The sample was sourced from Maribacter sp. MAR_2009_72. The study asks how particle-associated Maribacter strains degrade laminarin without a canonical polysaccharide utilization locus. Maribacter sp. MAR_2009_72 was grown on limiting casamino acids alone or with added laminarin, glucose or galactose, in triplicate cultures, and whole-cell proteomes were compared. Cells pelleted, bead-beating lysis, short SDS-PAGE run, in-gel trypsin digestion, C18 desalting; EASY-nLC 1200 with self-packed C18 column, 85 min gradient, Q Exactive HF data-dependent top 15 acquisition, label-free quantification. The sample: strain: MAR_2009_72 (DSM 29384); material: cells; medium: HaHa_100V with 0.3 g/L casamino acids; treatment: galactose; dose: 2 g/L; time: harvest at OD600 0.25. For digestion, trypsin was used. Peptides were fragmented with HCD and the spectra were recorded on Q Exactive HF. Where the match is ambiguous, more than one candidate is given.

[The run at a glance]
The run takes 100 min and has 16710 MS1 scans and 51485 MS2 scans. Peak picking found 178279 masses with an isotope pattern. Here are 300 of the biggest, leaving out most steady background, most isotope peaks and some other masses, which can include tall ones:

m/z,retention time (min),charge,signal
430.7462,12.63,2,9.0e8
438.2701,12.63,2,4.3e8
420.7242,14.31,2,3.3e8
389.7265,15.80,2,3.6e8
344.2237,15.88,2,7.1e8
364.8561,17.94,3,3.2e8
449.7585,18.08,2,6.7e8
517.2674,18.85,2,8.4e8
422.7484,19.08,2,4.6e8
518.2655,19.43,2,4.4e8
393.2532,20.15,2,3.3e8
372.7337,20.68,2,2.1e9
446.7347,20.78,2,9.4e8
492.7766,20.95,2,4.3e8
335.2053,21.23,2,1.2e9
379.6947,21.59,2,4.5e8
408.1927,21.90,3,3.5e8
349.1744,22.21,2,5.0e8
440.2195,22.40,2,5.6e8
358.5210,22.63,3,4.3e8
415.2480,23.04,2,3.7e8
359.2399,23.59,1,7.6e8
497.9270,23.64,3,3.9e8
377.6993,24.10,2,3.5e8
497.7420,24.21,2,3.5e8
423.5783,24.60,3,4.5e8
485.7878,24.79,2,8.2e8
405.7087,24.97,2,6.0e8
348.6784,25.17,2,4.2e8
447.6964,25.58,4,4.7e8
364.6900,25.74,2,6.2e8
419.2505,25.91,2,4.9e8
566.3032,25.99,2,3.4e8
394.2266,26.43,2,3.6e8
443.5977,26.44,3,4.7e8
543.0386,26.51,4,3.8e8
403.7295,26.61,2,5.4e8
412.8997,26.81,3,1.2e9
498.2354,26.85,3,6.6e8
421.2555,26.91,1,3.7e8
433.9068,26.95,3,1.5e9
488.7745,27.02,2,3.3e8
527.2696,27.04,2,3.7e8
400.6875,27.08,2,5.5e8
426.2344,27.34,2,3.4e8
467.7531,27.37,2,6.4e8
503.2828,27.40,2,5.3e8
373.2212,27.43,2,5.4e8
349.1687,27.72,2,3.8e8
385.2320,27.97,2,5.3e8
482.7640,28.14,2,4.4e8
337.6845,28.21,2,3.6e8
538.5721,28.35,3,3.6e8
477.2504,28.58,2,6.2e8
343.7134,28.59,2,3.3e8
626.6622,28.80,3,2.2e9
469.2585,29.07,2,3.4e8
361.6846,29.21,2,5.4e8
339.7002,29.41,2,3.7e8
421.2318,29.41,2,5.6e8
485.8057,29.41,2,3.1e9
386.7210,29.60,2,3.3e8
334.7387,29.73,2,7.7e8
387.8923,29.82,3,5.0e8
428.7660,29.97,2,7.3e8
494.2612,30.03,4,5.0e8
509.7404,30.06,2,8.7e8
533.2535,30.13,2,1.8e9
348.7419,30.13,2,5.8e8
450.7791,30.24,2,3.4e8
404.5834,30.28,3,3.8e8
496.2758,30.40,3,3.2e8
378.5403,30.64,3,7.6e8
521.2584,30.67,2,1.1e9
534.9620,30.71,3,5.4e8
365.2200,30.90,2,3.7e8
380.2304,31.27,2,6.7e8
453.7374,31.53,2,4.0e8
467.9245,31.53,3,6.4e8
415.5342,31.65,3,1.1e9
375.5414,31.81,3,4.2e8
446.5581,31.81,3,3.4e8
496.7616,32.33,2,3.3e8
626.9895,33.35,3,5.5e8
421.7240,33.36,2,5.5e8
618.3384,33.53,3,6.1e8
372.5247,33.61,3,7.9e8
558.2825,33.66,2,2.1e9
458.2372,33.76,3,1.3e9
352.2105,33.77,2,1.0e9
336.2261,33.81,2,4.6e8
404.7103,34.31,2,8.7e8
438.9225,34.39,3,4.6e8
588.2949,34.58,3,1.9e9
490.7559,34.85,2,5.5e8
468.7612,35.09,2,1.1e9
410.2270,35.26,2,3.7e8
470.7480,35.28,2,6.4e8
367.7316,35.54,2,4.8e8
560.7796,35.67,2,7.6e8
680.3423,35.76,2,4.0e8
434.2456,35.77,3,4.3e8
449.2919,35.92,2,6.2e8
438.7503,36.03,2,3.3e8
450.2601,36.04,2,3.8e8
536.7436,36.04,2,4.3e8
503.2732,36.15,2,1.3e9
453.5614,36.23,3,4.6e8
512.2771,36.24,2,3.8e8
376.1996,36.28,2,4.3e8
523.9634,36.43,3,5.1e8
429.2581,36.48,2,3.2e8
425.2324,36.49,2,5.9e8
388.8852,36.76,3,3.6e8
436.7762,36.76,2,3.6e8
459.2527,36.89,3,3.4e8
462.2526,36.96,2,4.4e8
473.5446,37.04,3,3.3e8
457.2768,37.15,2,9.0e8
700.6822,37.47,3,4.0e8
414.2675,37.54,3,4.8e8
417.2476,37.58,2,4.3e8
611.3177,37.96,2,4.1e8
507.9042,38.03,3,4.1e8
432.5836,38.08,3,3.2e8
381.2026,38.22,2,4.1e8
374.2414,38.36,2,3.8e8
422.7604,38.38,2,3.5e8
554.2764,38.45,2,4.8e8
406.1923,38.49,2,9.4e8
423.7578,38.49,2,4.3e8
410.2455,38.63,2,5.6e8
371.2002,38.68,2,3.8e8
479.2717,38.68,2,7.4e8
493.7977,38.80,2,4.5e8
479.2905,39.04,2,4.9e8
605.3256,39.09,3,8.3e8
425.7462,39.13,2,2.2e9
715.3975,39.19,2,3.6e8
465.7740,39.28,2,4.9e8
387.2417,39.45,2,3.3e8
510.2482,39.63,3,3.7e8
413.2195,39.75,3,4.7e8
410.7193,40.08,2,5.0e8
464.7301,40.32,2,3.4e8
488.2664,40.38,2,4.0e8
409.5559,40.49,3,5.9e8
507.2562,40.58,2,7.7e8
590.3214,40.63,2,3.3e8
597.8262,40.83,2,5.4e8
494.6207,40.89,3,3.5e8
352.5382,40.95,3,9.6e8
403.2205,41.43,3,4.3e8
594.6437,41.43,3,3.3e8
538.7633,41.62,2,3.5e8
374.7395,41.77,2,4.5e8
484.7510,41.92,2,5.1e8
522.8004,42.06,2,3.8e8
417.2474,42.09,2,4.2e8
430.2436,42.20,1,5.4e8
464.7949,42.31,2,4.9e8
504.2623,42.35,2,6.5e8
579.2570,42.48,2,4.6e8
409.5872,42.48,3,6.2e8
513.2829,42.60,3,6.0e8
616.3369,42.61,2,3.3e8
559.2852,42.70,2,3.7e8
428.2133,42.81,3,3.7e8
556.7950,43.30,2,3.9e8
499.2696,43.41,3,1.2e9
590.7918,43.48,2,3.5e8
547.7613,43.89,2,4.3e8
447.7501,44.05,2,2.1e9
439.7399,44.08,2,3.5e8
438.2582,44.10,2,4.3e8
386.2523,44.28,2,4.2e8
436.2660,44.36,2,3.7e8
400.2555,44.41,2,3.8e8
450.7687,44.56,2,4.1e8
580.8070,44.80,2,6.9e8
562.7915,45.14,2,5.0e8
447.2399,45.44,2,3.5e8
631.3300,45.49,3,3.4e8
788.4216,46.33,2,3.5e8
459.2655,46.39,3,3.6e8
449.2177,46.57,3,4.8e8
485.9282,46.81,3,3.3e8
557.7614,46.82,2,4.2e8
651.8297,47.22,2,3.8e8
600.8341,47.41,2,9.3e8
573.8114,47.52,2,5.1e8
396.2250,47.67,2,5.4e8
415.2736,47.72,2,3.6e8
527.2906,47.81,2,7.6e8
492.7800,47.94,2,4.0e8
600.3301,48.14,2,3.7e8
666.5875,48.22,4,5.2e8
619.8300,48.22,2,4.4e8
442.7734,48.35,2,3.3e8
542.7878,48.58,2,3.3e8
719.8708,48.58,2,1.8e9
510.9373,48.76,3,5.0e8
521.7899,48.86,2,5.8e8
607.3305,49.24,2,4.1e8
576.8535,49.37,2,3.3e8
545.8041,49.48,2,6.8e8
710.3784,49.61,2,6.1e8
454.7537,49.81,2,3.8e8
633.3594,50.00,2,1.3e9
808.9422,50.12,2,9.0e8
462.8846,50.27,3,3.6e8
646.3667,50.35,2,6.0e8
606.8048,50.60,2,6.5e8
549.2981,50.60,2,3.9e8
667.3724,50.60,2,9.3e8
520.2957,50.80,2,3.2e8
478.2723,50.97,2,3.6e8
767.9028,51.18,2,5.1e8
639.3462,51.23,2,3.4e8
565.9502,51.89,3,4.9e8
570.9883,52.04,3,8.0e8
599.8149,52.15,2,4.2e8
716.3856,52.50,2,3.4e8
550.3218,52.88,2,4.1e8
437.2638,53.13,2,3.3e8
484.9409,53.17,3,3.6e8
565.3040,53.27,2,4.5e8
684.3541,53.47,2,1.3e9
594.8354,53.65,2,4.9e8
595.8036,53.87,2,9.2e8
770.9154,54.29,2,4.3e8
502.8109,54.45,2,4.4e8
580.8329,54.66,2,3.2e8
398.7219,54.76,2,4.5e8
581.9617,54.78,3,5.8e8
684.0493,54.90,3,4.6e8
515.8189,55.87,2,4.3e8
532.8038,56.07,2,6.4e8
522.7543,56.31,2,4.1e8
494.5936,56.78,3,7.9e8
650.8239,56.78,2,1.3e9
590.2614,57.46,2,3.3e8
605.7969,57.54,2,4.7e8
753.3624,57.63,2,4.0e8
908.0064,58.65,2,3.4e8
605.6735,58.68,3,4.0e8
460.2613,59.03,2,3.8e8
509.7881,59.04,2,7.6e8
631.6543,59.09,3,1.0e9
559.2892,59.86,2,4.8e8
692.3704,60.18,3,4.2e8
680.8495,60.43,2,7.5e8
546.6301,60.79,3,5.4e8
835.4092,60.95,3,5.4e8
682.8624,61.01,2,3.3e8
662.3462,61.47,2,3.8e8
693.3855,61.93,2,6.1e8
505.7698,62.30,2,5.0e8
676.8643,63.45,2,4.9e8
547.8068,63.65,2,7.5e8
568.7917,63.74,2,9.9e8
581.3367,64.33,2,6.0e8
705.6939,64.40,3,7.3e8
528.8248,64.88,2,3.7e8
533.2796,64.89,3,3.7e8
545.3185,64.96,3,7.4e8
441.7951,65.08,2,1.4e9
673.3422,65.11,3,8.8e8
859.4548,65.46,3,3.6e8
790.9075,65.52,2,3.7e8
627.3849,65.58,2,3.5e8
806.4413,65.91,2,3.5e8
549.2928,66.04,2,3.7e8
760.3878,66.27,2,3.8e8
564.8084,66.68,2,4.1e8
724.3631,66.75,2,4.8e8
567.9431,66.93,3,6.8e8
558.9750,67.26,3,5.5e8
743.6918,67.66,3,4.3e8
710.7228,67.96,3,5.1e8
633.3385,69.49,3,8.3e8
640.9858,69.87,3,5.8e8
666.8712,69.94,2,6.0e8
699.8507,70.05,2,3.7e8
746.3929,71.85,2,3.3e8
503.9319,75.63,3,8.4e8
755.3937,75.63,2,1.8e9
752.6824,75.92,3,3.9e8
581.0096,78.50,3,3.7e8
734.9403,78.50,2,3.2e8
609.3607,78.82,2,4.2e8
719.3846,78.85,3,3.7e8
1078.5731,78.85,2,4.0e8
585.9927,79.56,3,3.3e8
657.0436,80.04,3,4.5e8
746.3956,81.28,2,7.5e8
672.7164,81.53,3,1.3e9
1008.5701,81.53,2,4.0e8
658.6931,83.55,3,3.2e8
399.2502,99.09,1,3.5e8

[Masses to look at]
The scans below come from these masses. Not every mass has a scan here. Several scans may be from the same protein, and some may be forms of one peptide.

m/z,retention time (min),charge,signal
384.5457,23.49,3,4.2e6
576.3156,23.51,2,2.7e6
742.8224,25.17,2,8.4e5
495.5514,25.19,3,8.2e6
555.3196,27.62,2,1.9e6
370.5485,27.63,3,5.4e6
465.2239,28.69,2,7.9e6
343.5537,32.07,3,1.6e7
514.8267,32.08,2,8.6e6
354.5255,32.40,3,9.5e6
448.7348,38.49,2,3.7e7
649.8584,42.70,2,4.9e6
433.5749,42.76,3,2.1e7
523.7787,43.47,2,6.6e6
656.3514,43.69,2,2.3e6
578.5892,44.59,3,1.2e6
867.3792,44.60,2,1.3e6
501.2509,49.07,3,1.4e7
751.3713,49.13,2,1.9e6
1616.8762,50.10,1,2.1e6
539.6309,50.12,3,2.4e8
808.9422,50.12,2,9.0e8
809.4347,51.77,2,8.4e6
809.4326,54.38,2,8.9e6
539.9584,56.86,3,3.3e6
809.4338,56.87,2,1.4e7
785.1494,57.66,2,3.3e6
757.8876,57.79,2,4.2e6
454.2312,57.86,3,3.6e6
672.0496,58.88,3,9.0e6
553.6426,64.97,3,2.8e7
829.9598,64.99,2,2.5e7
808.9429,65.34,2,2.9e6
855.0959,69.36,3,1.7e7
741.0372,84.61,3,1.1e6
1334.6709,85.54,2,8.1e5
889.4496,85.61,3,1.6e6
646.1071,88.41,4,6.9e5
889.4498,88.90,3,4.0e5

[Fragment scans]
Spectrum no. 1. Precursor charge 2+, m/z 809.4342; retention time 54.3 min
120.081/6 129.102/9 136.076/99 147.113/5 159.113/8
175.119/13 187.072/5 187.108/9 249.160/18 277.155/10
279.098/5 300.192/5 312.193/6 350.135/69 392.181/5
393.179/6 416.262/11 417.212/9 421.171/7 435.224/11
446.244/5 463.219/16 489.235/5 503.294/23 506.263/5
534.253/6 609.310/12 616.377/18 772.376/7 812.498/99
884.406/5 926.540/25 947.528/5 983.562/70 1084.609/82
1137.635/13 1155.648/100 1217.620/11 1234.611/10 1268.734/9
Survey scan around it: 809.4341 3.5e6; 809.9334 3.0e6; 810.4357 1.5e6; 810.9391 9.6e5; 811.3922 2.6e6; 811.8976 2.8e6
Matched peaks: 136.076 = Imm-Y, 175.119 = y1, 187.072 = b2, 249.160 = YI-CO internal, 277.155 = YI internal, 279.098 = N[Deamidated]Y internal, 300.192 = VLS internal, 350.135 = b3, 392.181 = N[Deamidated]YI internal, 416.262 = y4, 435.224 = a4, 463.219 = b4, 503.294 = y5, 506.263 = a5, 534.253 = b5, 616.377 = y6, 812.498 = y8, 926.540 = y9, 983.562 = y10, 1084.609 = y11, 1137.635 = y12-H2O, 1155.648 = y12, 1268.734 = y13
Peptide call: AN[Deamidated]YIATGNPVLSGAIR
P(correct): 0.98
Competing matches: none

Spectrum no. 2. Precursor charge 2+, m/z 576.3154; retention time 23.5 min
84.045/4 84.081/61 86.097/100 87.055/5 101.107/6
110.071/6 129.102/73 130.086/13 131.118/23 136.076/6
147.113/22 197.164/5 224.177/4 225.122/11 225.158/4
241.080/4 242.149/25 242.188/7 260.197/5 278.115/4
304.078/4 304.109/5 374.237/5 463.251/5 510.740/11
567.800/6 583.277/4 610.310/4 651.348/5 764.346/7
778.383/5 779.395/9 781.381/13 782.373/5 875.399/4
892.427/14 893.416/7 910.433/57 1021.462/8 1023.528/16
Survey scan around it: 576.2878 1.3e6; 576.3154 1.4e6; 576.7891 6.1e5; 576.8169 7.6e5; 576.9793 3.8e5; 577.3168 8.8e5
Matched peaks: 84.045 = Imm-Q-NH3, 84.081 = Imm-K-NH3, 86.097 = Imm-L/I, 87.055 = Imm-N, 101.107 = a1, 129.102 = y1-H2O, 130.086 = y1-NH3, 136.076 = Imm-Y, 147.113 = y1, 224.177 = b2-H2O, 225.158 = b2-NH3, 242.188 = b2, 260.197 = y2, 374.237 = y3, 567.800 = precursor-NH3²⁺, 651.348 = y5, 778.383 = b6, 779.395 = y6, 875.399 = b7-NH3, 892.427 = b7, 893.416 = y7-NH3, 910.433 = y7, 1023.528 = y8
Peptide call: KLMQNYNIK
P(correct): 0.99
Competing matches: none

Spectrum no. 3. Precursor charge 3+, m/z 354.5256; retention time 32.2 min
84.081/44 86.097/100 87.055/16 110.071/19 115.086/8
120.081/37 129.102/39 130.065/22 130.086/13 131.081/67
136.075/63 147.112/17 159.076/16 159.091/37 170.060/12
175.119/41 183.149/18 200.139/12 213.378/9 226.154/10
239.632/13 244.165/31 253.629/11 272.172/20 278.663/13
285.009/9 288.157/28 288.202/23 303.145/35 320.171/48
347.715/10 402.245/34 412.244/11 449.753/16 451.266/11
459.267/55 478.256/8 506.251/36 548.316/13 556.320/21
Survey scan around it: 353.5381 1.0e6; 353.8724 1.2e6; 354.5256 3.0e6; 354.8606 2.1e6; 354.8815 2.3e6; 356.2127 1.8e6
Matched peaks: 86.097 = Imm-L/I, 87.055 = Imm-N, 136.075 = Imm-Y, 159.091 = Imm-W, 175.119 = y1, 253.629 = b3²⁺, 278.663 = y5²⁺, 288.202 = y2, 303.145 = b2-NH3, 320.171 = b2, 402.245 = y3, 449.753 = y7²⁺, 459.267 = y4, 478.256 = a3, 506.251 = b3, 556.320 = y5
Peptide call: YRWPGNIR
P(correct): 0.99
Competing matches: none
Source protein: Regulatory protein, Fis family (SAMN05192540_0628, A0A1H4JY65, Maribacter dokdonensis)

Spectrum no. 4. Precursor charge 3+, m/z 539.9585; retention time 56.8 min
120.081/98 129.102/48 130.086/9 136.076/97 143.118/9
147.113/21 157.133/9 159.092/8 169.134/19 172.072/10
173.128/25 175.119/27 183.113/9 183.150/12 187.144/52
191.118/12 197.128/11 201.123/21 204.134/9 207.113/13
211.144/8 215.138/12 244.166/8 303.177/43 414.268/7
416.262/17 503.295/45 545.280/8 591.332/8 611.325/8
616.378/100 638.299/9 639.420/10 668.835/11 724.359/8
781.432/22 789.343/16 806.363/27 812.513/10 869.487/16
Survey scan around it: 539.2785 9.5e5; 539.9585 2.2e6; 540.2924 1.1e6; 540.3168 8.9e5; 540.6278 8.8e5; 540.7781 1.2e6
The same neutral mass as scan 1, in a different charge state, but 3 min later. Recurring here: scan 1's y1, y4, y5 and y6.
Matched peaks: 136.076 = Imm-Y, 175.119 = y1, 416.262 = y4, 503.295 = y5, 616.378 = y6, 789.343 = b8-NH3, 806.363 = b8
Peptide call: AN[Deamidated]YIATGNPVLSGAIR
P(correct): 0.70
Competing matches: ANYIATGN[Deamidated]PVLSGAIR (confidence 0.15)
The site of the modification is ambiguous.

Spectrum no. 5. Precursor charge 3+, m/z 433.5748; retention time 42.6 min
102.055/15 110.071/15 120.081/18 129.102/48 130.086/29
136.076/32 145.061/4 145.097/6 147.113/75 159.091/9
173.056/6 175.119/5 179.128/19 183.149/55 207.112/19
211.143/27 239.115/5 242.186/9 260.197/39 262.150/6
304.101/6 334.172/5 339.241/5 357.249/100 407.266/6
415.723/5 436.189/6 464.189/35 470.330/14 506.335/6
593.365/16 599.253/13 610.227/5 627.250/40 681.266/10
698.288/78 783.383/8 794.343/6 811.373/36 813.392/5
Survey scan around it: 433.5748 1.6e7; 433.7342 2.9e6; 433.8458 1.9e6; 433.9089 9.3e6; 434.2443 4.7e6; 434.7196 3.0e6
Matched peaks: 102.055 = a1, 110.071 = Imm-H, 129.102 = y1-H2O, 130.086 = y1-NH3, 136.076 = Imm-Y, 147.113 = y1, 179.128 = y3²⁺, 183.149 = IP-CO internal, 211.143 = IP internal, 239.115 = TH internal, 242.186 = y2-H2O, 260.197 = y2, 339.241 = y3-H2O, 357.249 = y3, 464.189 = b4-H2O, 470.330 = y4, 627.250 = b5-H2O, 698.288 = b6-H2O, 811.373 = b7-H2O
Peptide call: ENTHYALIPLK
P(correct): 0.90
Competing matches: none

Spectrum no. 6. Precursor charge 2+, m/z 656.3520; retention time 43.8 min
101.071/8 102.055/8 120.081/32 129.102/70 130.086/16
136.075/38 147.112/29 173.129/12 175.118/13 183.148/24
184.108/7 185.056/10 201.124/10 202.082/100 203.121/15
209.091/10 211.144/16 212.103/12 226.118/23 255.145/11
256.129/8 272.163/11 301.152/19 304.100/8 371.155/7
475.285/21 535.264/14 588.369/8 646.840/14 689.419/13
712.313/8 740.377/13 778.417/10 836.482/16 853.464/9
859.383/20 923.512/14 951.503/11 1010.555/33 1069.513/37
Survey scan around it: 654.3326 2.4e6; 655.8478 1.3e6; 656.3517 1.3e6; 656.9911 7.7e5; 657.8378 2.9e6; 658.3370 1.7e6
Matched peaks: 101.071 = Imm-Q, 120.081 = Imm-F, 129.102 = y1-H2O, 130.086 = y1-NH3, 147.112 = y1, 173.129 = IS-CO internal, 185.056 = b2-NH3, 201.124 = IS internal, 202.082 = b2, 301.152 = b3, 371.155 = b4-NH3, 475.285 = y4, 588.369 = y5, 646.840 = precursor-H2O²⁺, 689.419 = y6, 836.482 = y7, 923.512 = y8, 1010.555 = y9
Peptide call: SNVSSFTISQIK with an M+1 precursor
P(correct): 0.99
Competing matches: none

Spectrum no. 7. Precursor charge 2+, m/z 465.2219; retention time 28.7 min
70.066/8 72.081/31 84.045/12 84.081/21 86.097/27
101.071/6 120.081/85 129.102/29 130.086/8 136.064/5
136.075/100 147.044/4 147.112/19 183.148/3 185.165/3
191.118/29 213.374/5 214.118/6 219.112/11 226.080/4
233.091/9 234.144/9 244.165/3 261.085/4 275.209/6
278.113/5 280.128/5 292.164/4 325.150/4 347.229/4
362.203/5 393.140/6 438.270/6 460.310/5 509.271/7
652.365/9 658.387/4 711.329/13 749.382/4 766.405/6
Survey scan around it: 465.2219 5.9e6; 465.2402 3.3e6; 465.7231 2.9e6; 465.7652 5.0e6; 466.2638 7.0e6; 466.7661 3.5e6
Matched peaks: 84.045 = Imm-Q-NH3, 84.081 = Imm-K-NH3, 101.071 = Imm-Q, 120.081 = Imm-F, 129.102 = y1-H2O, 130.086 = y1-NH3, 147.112 = y1, 191.118 = a2, 219.112 = b2, 362.203 = y3, 509.271 = y4, 711.329 = y6
Peptide call: FASDFSQK
P(correct): 0.99
Competing matches: none
Source protein: Regulatory protein, Fis family (SAMN05192540_0628, A0A1H4JY65, Maribacter dokdonensis)

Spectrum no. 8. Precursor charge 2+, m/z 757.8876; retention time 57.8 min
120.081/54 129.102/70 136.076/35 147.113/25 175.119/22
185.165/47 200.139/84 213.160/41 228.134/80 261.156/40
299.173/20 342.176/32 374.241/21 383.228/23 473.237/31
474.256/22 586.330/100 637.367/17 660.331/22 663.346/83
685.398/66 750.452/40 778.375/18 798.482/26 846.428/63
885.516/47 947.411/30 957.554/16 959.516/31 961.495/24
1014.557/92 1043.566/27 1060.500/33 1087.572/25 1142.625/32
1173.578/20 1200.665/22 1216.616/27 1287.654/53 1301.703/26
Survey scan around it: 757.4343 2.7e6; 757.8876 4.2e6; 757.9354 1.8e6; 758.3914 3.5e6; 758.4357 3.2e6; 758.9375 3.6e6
Matched peaks: 175.119 = y1, 200.139 = a2, 228.134 = b2, 299.173 = b3, 660.331 = y5, 846.428 = y7, 959.516 = y8, 1087.572 = y9, 1216.616 = y10, 1287.654 = y11
Peptide call: NIAEQISVLEENR
P(correct): 0.90
Competing matches: none
Source protein: a variant or close relative of Regulatory protein, Fis family (SAMN05192540_0628, A0A1H4JY65, Maribacter dokdonensis)

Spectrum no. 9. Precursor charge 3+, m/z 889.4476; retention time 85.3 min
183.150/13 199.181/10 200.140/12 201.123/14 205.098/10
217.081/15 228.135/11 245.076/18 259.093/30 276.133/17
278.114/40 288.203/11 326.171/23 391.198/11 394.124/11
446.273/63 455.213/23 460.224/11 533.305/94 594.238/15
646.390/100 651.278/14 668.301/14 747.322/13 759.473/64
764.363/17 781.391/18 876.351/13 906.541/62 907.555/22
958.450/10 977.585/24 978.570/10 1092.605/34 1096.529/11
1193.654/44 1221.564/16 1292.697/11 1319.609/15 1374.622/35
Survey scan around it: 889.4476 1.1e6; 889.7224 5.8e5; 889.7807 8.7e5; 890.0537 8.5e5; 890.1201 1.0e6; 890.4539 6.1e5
Matched peaks: 200.140 = NI-CO internal, 201.123 = LS internal, 217.081 = TD internal, 228.135 = NI internal, 278.114 = b2, 288.203 = y2, 391.198 = b3, 394.124 = DYD internal, 446.273 = y4, 533.305 = y5, 646.390 = y6, 651.278 = b6-NH3, 668.301 = b6, 759.473 = y7, 764.363 = b7-NH3, 781.391 = b7, 906.541 = y8, 977.585 = y9, 1092.605 = y10, 1096.529 = b10, 1193.654 = y11, 1374.622 = b12
Peptide call: YNIGGYLSLDYDVTDAFLLSGTIR
P(correct): 0.99
Competing matches: none

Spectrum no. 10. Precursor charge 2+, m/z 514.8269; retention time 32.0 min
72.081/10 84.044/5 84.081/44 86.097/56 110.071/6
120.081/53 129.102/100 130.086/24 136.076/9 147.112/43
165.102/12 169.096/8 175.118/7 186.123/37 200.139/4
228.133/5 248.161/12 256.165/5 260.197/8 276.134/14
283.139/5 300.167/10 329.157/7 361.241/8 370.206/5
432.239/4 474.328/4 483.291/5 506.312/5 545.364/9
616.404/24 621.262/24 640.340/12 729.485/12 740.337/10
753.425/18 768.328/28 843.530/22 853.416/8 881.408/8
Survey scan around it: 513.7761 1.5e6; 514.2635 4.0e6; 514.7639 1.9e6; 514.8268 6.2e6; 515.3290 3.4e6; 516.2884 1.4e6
Matched peaks: 84.081 = Imm-K-NH3, 86.097 = Imm-L/I, 129.102 = y1-H2O, 130.086 = y1-NH3, 147.112 = y1, 169.096 = b2-NH3, 186.123 = b2, 200.139 = NI-CO internal, 228.133 = NI internal, 248.161 = y2, 256.165 = IAA internal, 283.139 = b3-NH3, 300.167 = b3, 361.241 = y3, 370.206 = NIAA internal, 474.328 = y4, 506.312 = precursor-NH3²⁺, 545.364 = y5, 616.404 = y6, 729.485 = y7, 843.530 = y8
Peptide call: GKNIAALLTK
P(correct): 0.99
Competing matches: none

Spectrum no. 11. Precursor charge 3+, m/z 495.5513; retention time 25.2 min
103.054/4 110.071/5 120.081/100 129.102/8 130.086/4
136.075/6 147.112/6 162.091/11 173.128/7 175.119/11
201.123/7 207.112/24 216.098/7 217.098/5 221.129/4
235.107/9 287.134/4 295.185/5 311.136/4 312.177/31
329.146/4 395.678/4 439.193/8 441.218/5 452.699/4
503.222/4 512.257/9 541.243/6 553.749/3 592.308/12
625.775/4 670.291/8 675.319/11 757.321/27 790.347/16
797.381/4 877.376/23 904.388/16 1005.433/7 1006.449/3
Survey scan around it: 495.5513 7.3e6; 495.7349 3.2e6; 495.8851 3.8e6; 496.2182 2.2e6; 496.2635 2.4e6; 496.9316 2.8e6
Matched peaks: 110.071 = Imm-H, 120.081 = Imm-F, 175.119 = y1, 207.112 = a2, 217.098 = b2-H2O, 235.107 = b2, 312.177 = y2, 452.699 = y7²⁺, 503.222 = y8²⁺, 541.243 = y4, 553.749 = y9²⁺, 625.775 = y11²⁺, 670.291 = y5, 757.321 = y6, 904.388 = y7, 1005.433 = y8
Peptide call: FSSGTTFSENDHR
P(correct): 0.99
Competing matches: none

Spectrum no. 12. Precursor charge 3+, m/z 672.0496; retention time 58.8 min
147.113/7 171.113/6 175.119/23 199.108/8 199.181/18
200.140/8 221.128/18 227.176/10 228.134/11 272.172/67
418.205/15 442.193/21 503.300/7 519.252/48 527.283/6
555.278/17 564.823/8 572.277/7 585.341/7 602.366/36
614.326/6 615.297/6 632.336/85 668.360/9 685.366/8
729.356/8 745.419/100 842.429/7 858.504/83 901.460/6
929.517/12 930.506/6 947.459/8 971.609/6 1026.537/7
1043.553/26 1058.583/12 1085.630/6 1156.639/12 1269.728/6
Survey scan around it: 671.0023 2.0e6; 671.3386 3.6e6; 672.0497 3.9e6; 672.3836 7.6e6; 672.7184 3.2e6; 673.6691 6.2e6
Matched peaks: 171.113 = PT-CO internal, 175.119 = y1, 199.108 = PT internal, 199.181 = IL-CO internal, 200.140 = a2, 227.176 = IL internal, 228.134 = b2, 418.205 = y3, 442.193 = PTEN internal, 503.300 = b4, 519.252 = y4, 555.278 = PTENI internal, 585.341 = b5-NH3, 602.366 = b5, 614.326 = y5-H2O, 632.336 = y5, 668.360 = PTENIL internal, 745.419 = y6, 858.504 = y7, 929.517 = b8, 1043.553 = b9, 1085.630 = y9, 1156.639 = b10, 1269.728 = b11
Peptide call: LNKFVPTENILILTNER
P(correct): 0.99
Competing matches: none
Source protein: mannose-1-phosphate guanylyltransferase (SAMN05192540_0442, A0A1H4JME3, Maribacter dokdonensis)

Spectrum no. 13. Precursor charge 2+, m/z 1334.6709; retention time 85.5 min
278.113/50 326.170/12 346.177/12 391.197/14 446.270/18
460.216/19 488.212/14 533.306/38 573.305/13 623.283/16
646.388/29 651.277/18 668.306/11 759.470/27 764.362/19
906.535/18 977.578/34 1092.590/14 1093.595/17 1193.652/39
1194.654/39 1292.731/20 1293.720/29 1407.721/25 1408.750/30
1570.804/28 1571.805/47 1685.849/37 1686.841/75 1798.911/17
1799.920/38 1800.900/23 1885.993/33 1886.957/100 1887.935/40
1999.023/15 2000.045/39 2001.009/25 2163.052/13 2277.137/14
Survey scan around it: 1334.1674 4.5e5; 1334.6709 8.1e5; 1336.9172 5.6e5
Matched peaks: 278.113 = b2, 391.197 = b3, 446.270 = y4, 488.212 = b5-NH3, 533.306 = y5, 646.388 = y6, 651.277 = b6-NH3, 668.306 = b6, 759.470 = y7, 764.362 = b7-NH3, 906.535 = y8, 977.578 = y9, 1092.590 = y10, 1093.595 = y10 M+1, 1193.652 = y11, 1194.654 = y11 M+1, 1292.731 = y12, 1407.721 = y13, 1570.804 = y14, 1571.805 = y14 M+1, 1685.849 = y15, 1686.841 = y15 M+1, 1798.911 = y16, 1799.920 = y16 M+1, 1999.023 = y18
Peptide call: YNIGGYLSLDYDVTDAFLLSGTIR with an M+2 precursor
P(correct): 0.99
Competing matches: none

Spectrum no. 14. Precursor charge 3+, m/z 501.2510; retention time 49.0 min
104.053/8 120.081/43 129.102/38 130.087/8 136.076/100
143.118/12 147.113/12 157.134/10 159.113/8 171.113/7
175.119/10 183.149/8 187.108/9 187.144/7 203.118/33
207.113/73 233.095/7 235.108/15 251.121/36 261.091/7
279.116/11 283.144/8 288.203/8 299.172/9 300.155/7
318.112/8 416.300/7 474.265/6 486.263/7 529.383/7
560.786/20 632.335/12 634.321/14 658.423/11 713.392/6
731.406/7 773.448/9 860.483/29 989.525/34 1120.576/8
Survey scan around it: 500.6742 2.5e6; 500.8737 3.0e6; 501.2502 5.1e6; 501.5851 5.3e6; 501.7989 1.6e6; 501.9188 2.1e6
Matched peaks: 104.053 = Imm-M, 120.081 = Imm-F, 129.102 = y1-H2O, 130.087 = y1-NH3, 136.076 = Imm-Y, 147.113 = y1, 207.113 = a2, 233.095 = ME-CO internal, 235.108 = b2, 251.121 = FM-CO internal, 261.091 = ME internal, 279.116 = FM internal, 416.300 = y3, 486.263 = y8-H2O²⁺, 529.383 = y4, 560.786 = y9²⁺, 634.321 = y10²⁺, 658.423 = y5, 773.448 = y6, 860.483 = y7, 989.525 = y8, 1120.576 = y9
Peptide call: AYFMESDEILRK
P(correct): 0.99
Competing matches: none

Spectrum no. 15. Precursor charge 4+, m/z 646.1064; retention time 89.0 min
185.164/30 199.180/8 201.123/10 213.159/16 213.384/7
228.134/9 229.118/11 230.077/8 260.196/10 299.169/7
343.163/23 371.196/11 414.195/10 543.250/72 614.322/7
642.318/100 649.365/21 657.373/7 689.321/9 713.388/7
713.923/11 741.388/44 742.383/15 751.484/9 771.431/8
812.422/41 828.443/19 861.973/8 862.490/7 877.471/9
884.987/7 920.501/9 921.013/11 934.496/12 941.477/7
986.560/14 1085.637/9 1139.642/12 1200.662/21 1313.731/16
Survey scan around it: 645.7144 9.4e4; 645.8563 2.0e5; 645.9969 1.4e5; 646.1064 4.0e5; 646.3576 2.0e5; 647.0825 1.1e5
Matched peaks: none
Peptide call: unknown

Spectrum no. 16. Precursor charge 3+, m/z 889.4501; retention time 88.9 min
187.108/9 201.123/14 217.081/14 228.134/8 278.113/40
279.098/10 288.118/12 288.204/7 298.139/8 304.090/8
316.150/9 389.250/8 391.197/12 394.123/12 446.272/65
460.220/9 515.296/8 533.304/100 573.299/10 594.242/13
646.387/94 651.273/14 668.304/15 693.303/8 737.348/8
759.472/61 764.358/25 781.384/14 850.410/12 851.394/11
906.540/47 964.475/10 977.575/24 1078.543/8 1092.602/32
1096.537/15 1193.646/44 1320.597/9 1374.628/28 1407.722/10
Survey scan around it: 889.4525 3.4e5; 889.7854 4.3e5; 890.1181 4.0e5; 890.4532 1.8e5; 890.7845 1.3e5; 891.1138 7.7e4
The same precursor as scan 9, but 4 min later. The peaks in common include scan 9's y4, y5, y6, y7, y8, y9, y10 and y11.
Matched peaks: 201.123 = LS internal, 217.081 = TD internal, 228.134 = NI internal, 278.113 = b2, 279.098 = DY internal, 288.118 = TDA internal, 288.204 = y2, 298.139 = SLD-H2O internal, 316.150 = SLD internal, 389.250 = y3, 391.197 = b3, 394.123 = DYD internal, 446.272 = y4, 515.296 = y5-H2O, 533.304 = y5, 646.387 = y6, 651.273 = b6-NH3, 668.304 = b6, 759.472 = y7, 764.358 = b7-NH3, 781.384 = b7, 850.410 = b8-H2O, 851.394 = b8-NH3, 906.540 = y8, 964.475 = b9-NH3, 977.575 = y9, 1092.602 = y10, 1096.537 = b10, 1193.646 = y11, 1374.628 = b12
Peptide call: YNIGGYLSLDYDVTDAFLLSGTIR
P(correct): 0.99
Competing matches: none

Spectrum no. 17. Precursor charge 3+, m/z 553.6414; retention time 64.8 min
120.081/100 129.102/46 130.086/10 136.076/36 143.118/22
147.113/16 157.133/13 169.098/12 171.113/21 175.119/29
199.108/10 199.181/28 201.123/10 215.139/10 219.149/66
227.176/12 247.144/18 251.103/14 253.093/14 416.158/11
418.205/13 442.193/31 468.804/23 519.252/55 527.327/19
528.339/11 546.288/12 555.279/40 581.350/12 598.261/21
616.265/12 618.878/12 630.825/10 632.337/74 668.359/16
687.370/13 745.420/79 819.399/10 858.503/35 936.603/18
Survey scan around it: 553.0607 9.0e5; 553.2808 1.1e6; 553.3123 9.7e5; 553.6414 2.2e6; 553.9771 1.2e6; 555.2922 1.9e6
Relative to scan 12, the neutral mass is about 355.22 Da lighter. The peaks in common include scan 12's y1, y3, y4, y5, y6 and y7. Moved by the same mass: that scan's b5 to 247.144 (b2 here).
Matched peaks: 120.081 = Imm-F, 171.113 = PT-CO internal, 175.119 = y1, 199.108 = PT internal, 199.181 = IL-CO internal, 215.139 = LT internal, 219.149 = a2, 227.176 = IL internal, 247.144 = b2, 418.205 = y3, 442.193 = PTEN internal, 519.252 = y4, 555.279 = PTENI internal, 632.337 = y5, 668.359 = PTENIL internal, 745.420 = y6, 858.503 = y7
Peptide call: FVPTENILILTNER
P(correct): 0.99
Competing matches: none
Source protein: mannose-1-phosphate guanylyltransferase (SAMN05192540_0442, A0A1H4JME3, Maribacter dokdonensis)

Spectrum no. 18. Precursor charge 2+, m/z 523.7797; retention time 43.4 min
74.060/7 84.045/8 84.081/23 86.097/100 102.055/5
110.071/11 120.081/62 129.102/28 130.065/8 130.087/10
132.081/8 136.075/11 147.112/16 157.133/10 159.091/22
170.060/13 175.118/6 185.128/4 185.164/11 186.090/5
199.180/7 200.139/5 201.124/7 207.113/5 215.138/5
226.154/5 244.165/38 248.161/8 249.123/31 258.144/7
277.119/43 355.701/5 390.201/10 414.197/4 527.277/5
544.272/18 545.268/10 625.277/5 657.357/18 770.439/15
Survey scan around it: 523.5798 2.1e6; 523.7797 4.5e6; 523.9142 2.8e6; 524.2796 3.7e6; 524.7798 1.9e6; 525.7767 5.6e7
Matched peaks: 84.045 = Imm-E-H2O, 84.081 = Imm-K-NH3, 86.097 = Imm-L/I, 102.055 = Imm-E, 120.081 = Imm-F, 129.102 = y1-H2O, 130.087 = y1-NH3, 147.112 = y1, 226.154 = y2-H2O, 244.165 = y2, 249.123 = a2, 277.119 = b2, 390.201 = b3, 414.197 = IGQD internal, 544.272 = y5, 657.357 = y6, 770.439 = y7
Peptide call: FEIIGQDPK
P(correct): 0.99
Competing matches: none
Source protein: Regulatory protein, Fis family (SAMN05192540_0628, A0A1H4JY65, Maribacter dokdonensis)

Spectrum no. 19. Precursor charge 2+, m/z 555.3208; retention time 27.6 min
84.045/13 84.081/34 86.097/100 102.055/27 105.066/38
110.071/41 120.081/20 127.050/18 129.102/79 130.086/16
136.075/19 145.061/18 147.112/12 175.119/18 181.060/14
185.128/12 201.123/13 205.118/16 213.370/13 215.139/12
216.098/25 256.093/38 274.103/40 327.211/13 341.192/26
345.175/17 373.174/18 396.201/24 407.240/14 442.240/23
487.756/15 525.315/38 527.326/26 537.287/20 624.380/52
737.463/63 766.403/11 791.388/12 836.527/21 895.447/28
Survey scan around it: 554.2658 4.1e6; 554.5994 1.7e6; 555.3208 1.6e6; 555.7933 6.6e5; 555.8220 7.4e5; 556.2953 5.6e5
Matched peaks: 84.045 = Imm-E-H2O, 84.081 = Imm-K-NH3, 86.097 = Imm-L/I, 102.055 = Imm-E, 110.071 = Imm-H, 127.050 = b2-H2O, 129.102 = y1-H2O, 130.086 = y1-NH3, 145.061 = b2, 147.112 = y1, 185.128 = IA internal, 201.123 = y2-NH3, 256.093 = b3-H2O, 274.103 = b3, 345.175 = a4, 373.174 = b4, 407.240 = LVGH internal, 525.315 = y5, 624.380 = y6, 737.463 = y7, 836.527 = y8
Peptide call: GSEVLVGHIAK
P(correct): 0.99
Competing matches: none

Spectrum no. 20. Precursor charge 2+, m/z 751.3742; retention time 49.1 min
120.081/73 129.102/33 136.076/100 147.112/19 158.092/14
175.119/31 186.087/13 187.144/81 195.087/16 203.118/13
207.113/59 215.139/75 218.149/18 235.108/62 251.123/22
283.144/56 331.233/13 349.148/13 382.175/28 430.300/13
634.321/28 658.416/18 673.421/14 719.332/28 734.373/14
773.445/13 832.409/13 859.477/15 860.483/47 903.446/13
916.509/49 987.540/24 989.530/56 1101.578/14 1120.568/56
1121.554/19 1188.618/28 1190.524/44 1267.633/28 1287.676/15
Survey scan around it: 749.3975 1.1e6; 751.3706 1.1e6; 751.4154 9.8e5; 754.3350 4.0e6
Same neutral mass as scan 14, at another charge and at about the same time. Shared peaks include scan 14's b2, y1, y5, y6, y7, y8, y9 and y10²⁺.
Matched peaks: 120.081 = Imm-F, 129.102 = y1-H2O, 136.076 = Imm-Y, 147.112 = y1, 207.113 = a2, 235.108 = b2, 382.175 = b3, 634.321 = y10²⁺, 658.416 = y5, 773.445 = y6, 860.483 = y7, 989.530 = y8, 1120.568 = y9, 1267.633 = y10
Peptide call: AYFMESDEILRK
P(correct): 0.99
Competing matches: none
Apparently also in the isolation window: TIVSNAGGEGSVVIAK/2 at m/z 751.41, with 215.139 = b2, 218.149 = y2, 331.233 = y3, 430.300 = y4, 673.421 = y7, 916.509 = y10, 987.540 = y11, 1188.618 = y13

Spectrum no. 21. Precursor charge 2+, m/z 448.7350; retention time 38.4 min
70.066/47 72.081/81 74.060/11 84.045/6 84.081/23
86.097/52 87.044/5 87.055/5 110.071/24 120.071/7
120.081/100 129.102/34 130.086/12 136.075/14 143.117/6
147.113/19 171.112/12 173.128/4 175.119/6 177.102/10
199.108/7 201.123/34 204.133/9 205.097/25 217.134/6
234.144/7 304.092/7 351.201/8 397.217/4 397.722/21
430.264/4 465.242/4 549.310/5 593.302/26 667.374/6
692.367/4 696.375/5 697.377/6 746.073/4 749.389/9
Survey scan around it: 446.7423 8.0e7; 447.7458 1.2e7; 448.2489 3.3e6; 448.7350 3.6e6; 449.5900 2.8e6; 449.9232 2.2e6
Matched peaks: 72.081 = Imm-V, 84.081 = Imm-K-NH3, 87.055 = Imm-N, 120.081 = Imm-F, 129.102 = y1-H2O, 130.086 = y1-NH3, 147.113 = y1, 177.102 = a2, 204.133 = y2, 205.097 = b2, 351.201 = y3, 465.242 = y4, 593.302 = y6, 692.367 = y7, 749.389 = y8
Peptide call: FGVGANFGK
P(correct): 0.99
Competing matches: none

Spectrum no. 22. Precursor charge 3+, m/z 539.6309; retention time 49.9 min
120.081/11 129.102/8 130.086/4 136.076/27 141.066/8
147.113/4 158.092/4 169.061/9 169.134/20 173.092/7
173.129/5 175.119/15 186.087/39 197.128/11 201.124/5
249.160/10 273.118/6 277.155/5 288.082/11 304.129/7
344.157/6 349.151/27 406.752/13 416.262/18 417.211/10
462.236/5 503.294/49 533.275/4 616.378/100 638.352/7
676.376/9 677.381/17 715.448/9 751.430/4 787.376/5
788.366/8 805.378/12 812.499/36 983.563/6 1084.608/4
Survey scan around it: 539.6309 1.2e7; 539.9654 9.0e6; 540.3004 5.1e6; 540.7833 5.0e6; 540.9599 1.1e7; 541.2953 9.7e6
Relative to scan 1, the neutral mass is about 0.98 Da lighter. Shared peaks include scan 1's y1, y4, y5, y6, y8, y10 and y11. Moved by the same mass: that scan's b2 to 186.087, b3 to 349.151, b4 to 462.236, b5 to 533.275.
Matched peaks: 136.076 = Imm-Y, 158.092 = a2, 169.061 = b2-NH3, 169.134 = PV-CO internal, 173.092 = AT internal, 173.129 = LS-CO internal, 175.119 = y1, 186.087 = b2, 197.128 = PV internal, 201.124 = LS internal, 249.160 = YI-CO internal, 273.118 = TGN internal, 277.155 = YI internal, 344.157 = ATGN internal, 349.151 = b3, 406.752 = y8²⁺, 416.262 = y4, 462.236 = b4, 503.294 = y5, 533.275 = b5, 616.378 = y6, 715.448 = y7, 787.376 = b8-H2O, 805.378 = b8, 812.499 = y8, 983.563 = y10, 1084.608 = y11
Peptide call: ANYIATGNPVLSGAIR
P(correct): 0.99
Competing matches: none

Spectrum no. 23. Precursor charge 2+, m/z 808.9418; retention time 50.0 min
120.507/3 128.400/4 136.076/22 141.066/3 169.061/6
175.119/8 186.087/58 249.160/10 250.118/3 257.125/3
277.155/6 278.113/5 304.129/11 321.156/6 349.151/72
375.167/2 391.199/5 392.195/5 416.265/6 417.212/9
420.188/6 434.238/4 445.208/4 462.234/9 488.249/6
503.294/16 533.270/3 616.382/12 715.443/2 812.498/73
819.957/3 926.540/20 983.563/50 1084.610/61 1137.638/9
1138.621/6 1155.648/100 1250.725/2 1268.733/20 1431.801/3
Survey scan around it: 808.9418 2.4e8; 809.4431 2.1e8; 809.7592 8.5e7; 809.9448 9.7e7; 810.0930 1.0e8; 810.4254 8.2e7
Same neutral mass as scan 22, in a different charge state and at about the same time. The peaks in common include scan 22's y1, y4, y5, y6, y7, y8, y10 and y11.
Matched peaks: 136.076 = Imm-Y, 169.061 = b2-NH3, 175.119 = y1, 186.087 = b2, 249.160 = YI-CO internal, 250.118 = NY-CO internal, 277.155 = YI internal, 278.113 = NY internal, 321.156 = a3, 349.151 = b3, 391.199 = NYI internal, 416.265 = y4, 434.238 = a4, 445.208 = b4-NH3, 462.234 = b4, 503.294 = y5, 533.270 = b5, 616.382 = y6, 715.443 = y7, 812.498 = y8, 926.540 = y9, 983.563 = y10, 1084.610 = y11, 1137.638 = y12-H2O, 1138.621 = y12-NH3, 1155.648 = y12, 1250.725 = y13-H2O, 1268.733 = y13, 1431.801 = y14
Peptide call: ANYIATGNPVLSGAIR
P(correct): 0.99
Competing matches: none

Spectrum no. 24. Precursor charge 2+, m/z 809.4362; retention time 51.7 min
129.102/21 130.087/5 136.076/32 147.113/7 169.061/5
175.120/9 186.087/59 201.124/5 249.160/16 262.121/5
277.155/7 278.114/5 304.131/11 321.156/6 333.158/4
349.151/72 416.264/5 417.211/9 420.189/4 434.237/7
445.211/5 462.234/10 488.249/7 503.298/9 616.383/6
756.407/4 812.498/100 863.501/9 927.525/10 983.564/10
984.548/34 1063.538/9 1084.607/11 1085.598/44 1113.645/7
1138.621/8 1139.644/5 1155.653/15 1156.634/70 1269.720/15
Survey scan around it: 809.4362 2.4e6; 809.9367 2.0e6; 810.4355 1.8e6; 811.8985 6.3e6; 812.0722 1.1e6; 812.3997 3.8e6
Same precursor as scan 1, but 3 min earlier. A modification may sit on another residue here, which would move the fragments between the two sites. The peaks in common include that scan's y1, y4, y5, y6 and y8.
Matched peaks: 136.076 = Imm-Y, 169.061 = b2-NH3, 175.120 = y1, 186.087 = b2, 201.124 = LS internal, 249.160 = YI-CO internal, 277.155 = YI internal, 278.114 = NY internal, 321.156 = a3, 349.151 = b3, 416.264 = y4, 445.211 = b4-NH3, 462.234 = b4, 503.298 = y5, 616.383 = y6, 812.498 = y8, 927.525 = y9, 984.548 = y10, 1085.598 = y11, 1138.621 = y12-H2O, 1156.634 = y12, 1269.720 = y13
Peptide call: ANYIATGN[Deamidated]PVLSGAIR
P(correct): 0.99
Competing matches: none

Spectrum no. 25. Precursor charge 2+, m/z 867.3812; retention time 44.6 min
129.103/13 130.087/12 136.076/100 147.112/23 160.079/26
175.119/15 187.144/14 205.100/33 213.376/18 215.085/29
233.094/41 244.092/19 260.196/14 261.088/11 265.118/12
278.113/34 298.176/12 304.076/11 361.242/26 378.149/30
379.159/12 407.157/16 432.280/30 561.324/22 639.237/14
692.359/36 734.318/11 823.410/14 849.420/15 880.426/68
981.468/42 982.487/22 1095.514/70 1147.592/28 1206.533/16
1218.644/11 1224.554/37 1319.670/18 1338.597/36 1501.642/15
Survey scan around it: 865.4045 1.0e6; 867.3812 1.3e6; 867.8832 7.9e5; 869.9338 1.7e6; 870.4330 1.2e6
Matched peaks: 129.103 = y1-H2O, 130.087 = y1-NH3, 136.076 = Imm-Y, 147.112 = y1, 205.100 = a2, 215.085 = b2-H2O, 233.094 = b2, 244.092 = NE internal, 260.196 = y2, 261.088 = ME internal, 265.118 = TY internal, 278.113 = YN internal, 361.242 = y3, 378.149 = b3-H2O, 379.159 = TYN internal, 407.157 = YNE internal, 432.280 = y4, 561.324 = y5, 639.237 = b5, 692.359 = y6, 823.410 = y7, 880.426 = y8, 981.468 = y9, 1095.514 = y10, 1206.533 = y11-H2O, 1224.554 = y11, 1338.597 = y12, 1501.642 = y13
Peptide call: MTYNENTGMMEATIK
P(correct): 0.99
Competing matches: none

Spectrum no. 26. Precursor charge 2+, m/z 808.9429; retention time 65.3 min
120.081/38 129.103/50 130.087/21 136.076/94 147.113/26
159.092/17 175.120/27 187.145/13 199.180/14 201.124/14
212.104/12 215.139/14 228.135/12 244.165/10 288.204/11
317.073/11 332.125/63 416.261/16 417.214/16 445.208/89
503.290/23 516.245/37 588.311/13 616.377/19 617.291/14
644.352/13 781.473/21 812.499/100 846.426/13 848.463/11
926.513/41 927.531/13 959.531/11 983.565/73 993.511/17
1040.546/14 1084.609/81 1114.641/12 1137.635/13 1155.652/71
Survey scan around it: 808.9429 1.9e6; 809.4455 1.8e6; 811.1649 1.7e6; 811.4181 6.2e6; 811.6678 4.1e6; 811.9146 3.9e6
Same neutral mass as scan 22, in a different charge state, but 15 min later. Recurring here: scan 22's y1, y4, y5, y6, y8, y10 and y11.
Matched peaks: 136.076 = Imm-Y, 175.120 = y1, 201.124 = LS internal, 212.104 = NP internal, 288.204 = y2, 332.125 = b3-NH3, 416.261 = y4, 445.208 = b4-NH3, 503.290 = y5, 516.245 = b5-NH3, 616.377 = y6, 617.291 = b6-NH3, 812.499 = y8, 983.565 = y10, 1084.609 = y11, 1137.635 = y12-H2O, 1155.652 = y12
Peptide call: ANYIATGNPVLSGAIR
P(correct): 0.98
Competing matches: none

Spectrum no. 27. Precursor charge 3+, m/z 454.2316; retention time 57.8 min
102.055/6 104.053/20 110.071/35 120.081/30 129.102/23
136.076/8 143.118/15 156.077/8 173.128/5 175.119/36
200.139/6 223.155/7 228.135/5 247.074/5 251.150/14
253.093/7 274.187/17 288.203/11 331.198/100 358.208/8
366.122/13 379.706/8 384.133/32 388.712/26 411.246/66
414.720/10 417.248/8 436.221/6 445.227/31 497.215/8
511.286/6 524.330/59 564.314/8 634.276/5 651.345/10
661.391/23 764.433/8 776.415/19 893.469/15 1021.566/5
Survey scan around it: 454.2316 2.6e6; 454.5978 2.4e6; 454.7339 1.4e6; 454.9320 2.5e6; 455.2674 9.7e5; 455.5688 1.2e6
Matched peaks: none
Peptide call: none found

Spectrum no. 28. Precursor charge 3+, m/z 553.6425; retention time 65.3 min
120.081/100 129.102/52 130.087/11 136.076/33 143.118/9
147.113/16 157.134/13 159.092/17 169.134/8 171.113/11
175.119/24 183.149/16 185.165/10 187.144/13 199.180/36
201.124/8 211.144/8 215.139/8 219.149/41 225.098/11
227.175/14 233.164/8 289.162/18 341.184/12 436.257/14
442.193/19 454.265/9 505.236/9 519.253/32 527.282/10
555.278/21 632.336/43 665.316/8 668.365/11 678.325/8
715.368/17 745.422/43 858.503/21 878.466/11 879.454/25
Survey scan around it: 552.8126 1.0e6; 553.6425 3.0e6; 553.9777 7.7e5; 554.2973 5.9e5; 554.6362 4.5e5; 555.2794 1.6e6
Same precursor as scan 17. Recurring here: scan 17's y1, y4, y5, y6 and y7.
Matched peaks: 120.081 = Imm-F, 175.119 = y1, 219.149 = a2, 442.193 = PTEN internal, 519.253 = y4, 555.278 = PTENI internal, 632.336 = y5, 668.365 = PTENIL internal, 745.422 = y6, 858.503 = y7
Peptide call: FVPTENILILTNER
P(correct): 0.90
Competing matches: none
Source protein: mannose-1-phosphate guanylyltransferase (SAMN05192540_0442, A0A1H4JME3, Maribacter dokdonensis)

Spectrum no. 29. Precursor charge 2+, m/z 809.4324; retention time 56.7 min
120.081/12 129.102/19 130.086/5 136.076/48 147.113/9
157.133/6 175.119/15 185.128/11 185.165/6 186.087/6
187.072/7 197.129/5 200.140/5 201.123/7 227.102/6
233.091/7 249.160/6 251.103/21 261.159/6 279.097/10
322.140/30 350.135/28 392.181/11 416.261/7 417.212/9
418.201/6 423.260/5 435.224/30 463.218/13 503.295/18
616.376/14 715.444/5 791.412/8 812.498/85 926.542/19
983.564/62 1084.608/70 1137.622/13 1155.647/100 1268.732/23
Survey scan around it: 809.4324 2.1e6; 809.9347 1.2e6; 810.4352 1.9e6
Same precursor as scan 1, but 2 min later. Shared peaks include that scan's y5, y6, y8, y9, y10, y11, y12 and y13.
Matched peaks: 136.076 = Imm-Y, 157.133 = IA-CO internal, 175.119 = y1, 185.128 = IA internal, 187.072 = b2, 197.129 = PV internal, 201.123 = LS internal, 251.103 = N[Deamidated]Y-CO internal, 279.097 = N[Deamidated]Y internal, 322.140 = a3, 350.135 = b3, 392.181 = N[Deamidated]YI internal, 416.261 = y4, 435.224 = a4, 463.218 = b4, 503.295 = y5, 616.376 = y6, 715.444 = y7, 812.498 = y8, 926.542 = y9, 983.564 = y10, 1084.608 = y11, 1155.647 = y12, 1268.732 = y13
Peptide call: AN[Deamidated]YIATGNPVLSGAIR
P(correct): 0.95
Competing matches: none

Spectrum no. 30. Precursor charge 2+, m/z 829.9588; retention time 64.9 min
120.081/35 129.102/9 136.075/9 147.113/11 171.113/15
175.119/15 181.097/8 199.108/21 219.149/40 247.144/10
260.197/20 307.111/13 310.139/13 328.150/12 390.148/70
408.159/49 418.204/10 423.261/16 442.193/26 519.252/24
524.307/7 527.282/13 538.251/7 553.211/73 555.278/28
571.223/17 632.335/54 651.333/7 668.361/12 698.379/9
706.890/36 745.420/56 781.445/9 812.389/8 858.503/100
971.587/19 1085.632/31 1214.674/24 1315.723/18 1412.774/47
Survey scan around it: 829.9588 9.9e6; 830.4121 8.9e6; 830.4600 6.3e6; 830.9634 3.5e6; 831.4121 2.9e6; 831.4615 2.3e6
Same neutral mass as scan 17, at another charge and at about the same time. Shared peaks include that scan's b2, y1, y3, y4, y5, y6 and y7.
Matched peaks: 120.081 = Imm-F, 171.113 = PT-CO internal, 175.119 = y1, 181.097 = PT-H2O internal, 199.108 = PT internal, 219.149 = a2, 247.144 = b2, 310.139 = PTE-H2O internal, 328.150 = PTE internal, 418.204 = y3, 442.193 = PTEN internal, 519.252 = y4, 555.278 = PTENI internal, 632.335 = y5, 668.361 = PTENIL internal, 698.379 = y12-NH3²⁺, 706.890 = y12²⁺, 745.420 = y6, 858.503 = y7, 971.587 = y8, 1085.632 = y9, 1214.674 = y10, 1315.723 = y11, 1412.774 = y12
Peptide call: FVPTENILILTNER
P(correct): 0.99
Competing matches: none
Source protein: mannose-1-phosphate guanylyltransferase (SAMN05192540_0442, A0A1H4JME3, Maribacter dokdonensis)

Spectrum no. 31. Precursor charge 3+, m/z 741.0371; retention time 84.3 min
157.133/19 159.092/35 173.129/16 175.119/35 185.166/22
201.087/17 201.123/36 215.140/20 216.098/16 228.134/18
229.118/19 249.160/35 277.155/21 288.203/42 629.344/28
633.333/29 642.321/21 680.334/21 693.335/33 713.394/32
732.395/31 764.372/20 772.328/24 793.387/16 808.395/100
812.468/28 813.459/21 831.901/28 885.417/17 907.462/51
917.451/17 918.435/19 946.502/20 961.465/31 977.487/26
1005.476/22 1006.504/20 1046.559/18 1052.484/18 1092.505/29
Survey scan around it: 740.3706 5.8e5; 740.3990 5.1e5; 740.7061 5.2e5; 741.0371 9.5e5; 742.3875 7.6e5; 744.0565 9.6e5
Matched peaks: none
Peptide call: unknown

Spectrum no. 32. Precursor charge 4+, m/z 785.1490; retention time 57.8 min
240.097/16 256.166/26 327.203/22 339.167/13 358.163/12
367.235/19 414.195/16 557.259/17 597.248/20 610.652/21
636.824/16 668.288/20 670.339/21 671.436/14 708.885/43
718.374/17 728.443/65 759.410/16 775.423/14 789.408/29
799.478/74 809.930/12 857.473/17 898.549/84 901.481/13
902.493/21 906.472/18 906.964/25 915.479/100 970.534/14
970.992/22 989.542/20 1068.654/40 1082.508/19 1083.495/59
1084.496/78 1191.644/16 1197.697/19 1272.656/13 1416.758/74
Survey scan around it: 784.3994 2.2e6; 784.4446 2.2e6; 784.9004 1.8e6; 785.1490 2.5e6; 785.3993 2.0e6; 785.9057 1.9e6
Matched peaks: 256.166 = b3, 327.203 = b4, 414.195 = PNTT internal, 610.652 = y16³⁺, 708.885 = y12²⁺, 759.410 = y13²⁺, 775.423 = y6, 809.930 = y14²⁺, 901.481 = b10-H2O, 906.472 = y16-H2O²⁺, 906.964 = y16-NH3²⁺, 915.479 = y16²⁺, 970.992 = y17-NH3²⁺, 989.542 = y8, 1191.644 = y10, 1416.758 = y12
Peptide call: AALAGGITTYMEQPNTTPQTTTIEKLEEK with an M+1 precursor
P(correct): 0.90
Competing matches: none

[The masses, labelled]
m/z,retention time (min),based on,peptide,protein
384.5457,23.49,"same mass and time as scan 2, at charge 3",KLMQNYNIK,-
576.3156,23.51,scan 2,KLMQNYNIK,-
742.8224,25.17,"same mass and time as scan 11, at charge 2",FSSGTTFSENDHR,-
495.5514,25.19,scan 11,FSSGTTFSENDHR,-
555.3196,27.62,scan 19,GSEVLVGHIAK,-
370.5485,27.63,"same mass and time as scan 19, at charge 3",GSEVLVGHIAK,-
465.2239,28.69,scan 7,FASDFSQK,"Regulatory protein, Fis family (A0A1H4JY65)"
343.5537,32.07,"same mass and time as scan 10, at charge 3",GKNIAALLTK,-
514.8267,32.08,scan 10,GKNIAALLTK,-
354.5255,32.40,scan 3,YRWPGNIR,"Regulatory protein, Fis family (A0A1H4JY65)"
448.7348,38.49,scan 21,FGVGANFGK,-
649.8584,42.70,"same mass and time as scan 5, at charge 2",ENTHYALIPLK,-
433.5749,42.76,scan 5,ENTHYALIPLK,-
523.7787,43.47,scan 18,FEIIGQDPK,"Regulatory protein, Fis family (A0A1H4JY65)"
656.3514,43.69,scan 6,SNVSSFTISQIK with an M+1 precursor,-
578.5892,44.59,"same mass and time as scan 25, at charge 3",MTYNENTGMMEATIK,-
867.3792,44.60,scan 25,MTYNENTGMMEATIK,-
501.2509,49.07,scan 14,AYFMESDEILRK,-
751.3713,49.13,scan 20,AYFMESDEILRK,-
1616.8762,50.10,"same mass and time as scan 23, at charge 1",ANYIATGNPVLSGAIR,-
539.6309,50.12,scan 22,ANYIATGNPVLSGAIR,-
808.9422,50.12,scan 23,ANYIATGNPVLSGAIR,-
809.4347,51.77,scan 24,ANYIATGN[Deamidated]PVLSGAIR,-
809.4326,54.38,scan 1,AN[Deamidated]YIATGNPVLSGAIR,-
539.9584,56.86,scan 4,AN[Deamidated]YIATGNPVLSGAIR (site uncertain),-
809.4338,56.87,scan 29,AN[Deamidated]YIATGNPVLSGAIR,-
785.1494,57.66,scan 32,AALAGGITTYMEQPNTTPQTTTIEKLEEK with an M+1 precursor,-
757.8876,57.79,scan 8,NIAEQISVLEENR,"a variant or close relative of Regulatory protein, Fis family (A0A1H4JY65)"
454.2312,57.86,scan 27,unknown,-
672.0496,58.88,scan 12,LNKFVPTENILILTNER,mannose-1-phosphate guanylyltransferase (A0A1H4JME3)
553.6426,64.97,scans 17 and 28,FVPTENILILTNER,mannose-1-phosphate guanylyltransferase (A0A1H4JME3)
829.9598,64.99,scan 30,FVPTENILILTNER,mannose-1-phosphate guanylyltransferase (A0A1H4JME3)
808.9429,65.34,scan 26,ANYIATGNPVLSGAIR,-
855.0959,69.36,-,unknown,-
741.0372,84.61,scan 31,unknown,-
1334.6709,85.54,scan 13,YNIGGYLSLDYDVTDAFLLSGTIR with an M+2 precursor,-
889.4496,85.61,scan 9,YNIGGYLSLDYDVTDAFLLSGTIR,-
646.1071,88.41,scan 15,unknown,-
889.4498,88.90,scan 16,YNIGGYLSLDYDVTDAFLLSGTIR,-

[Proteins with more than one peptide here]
- Scans 3, 7, 8 and 18: 4 peptides of Regulatory protein, Fis family (SAMN05192540_0628, A0A1H4JY65, Maribacter dokdonensis) or of its close relatives.
- Scans 12, 17, 28 and 30: 2 peptides of mannose-1-phosphate guanylyltransferase (SAMN05192540_0442, A0A1H4JME3, Maribacter dokdonensis). These scans cover residues 48-64 of its 359 residues.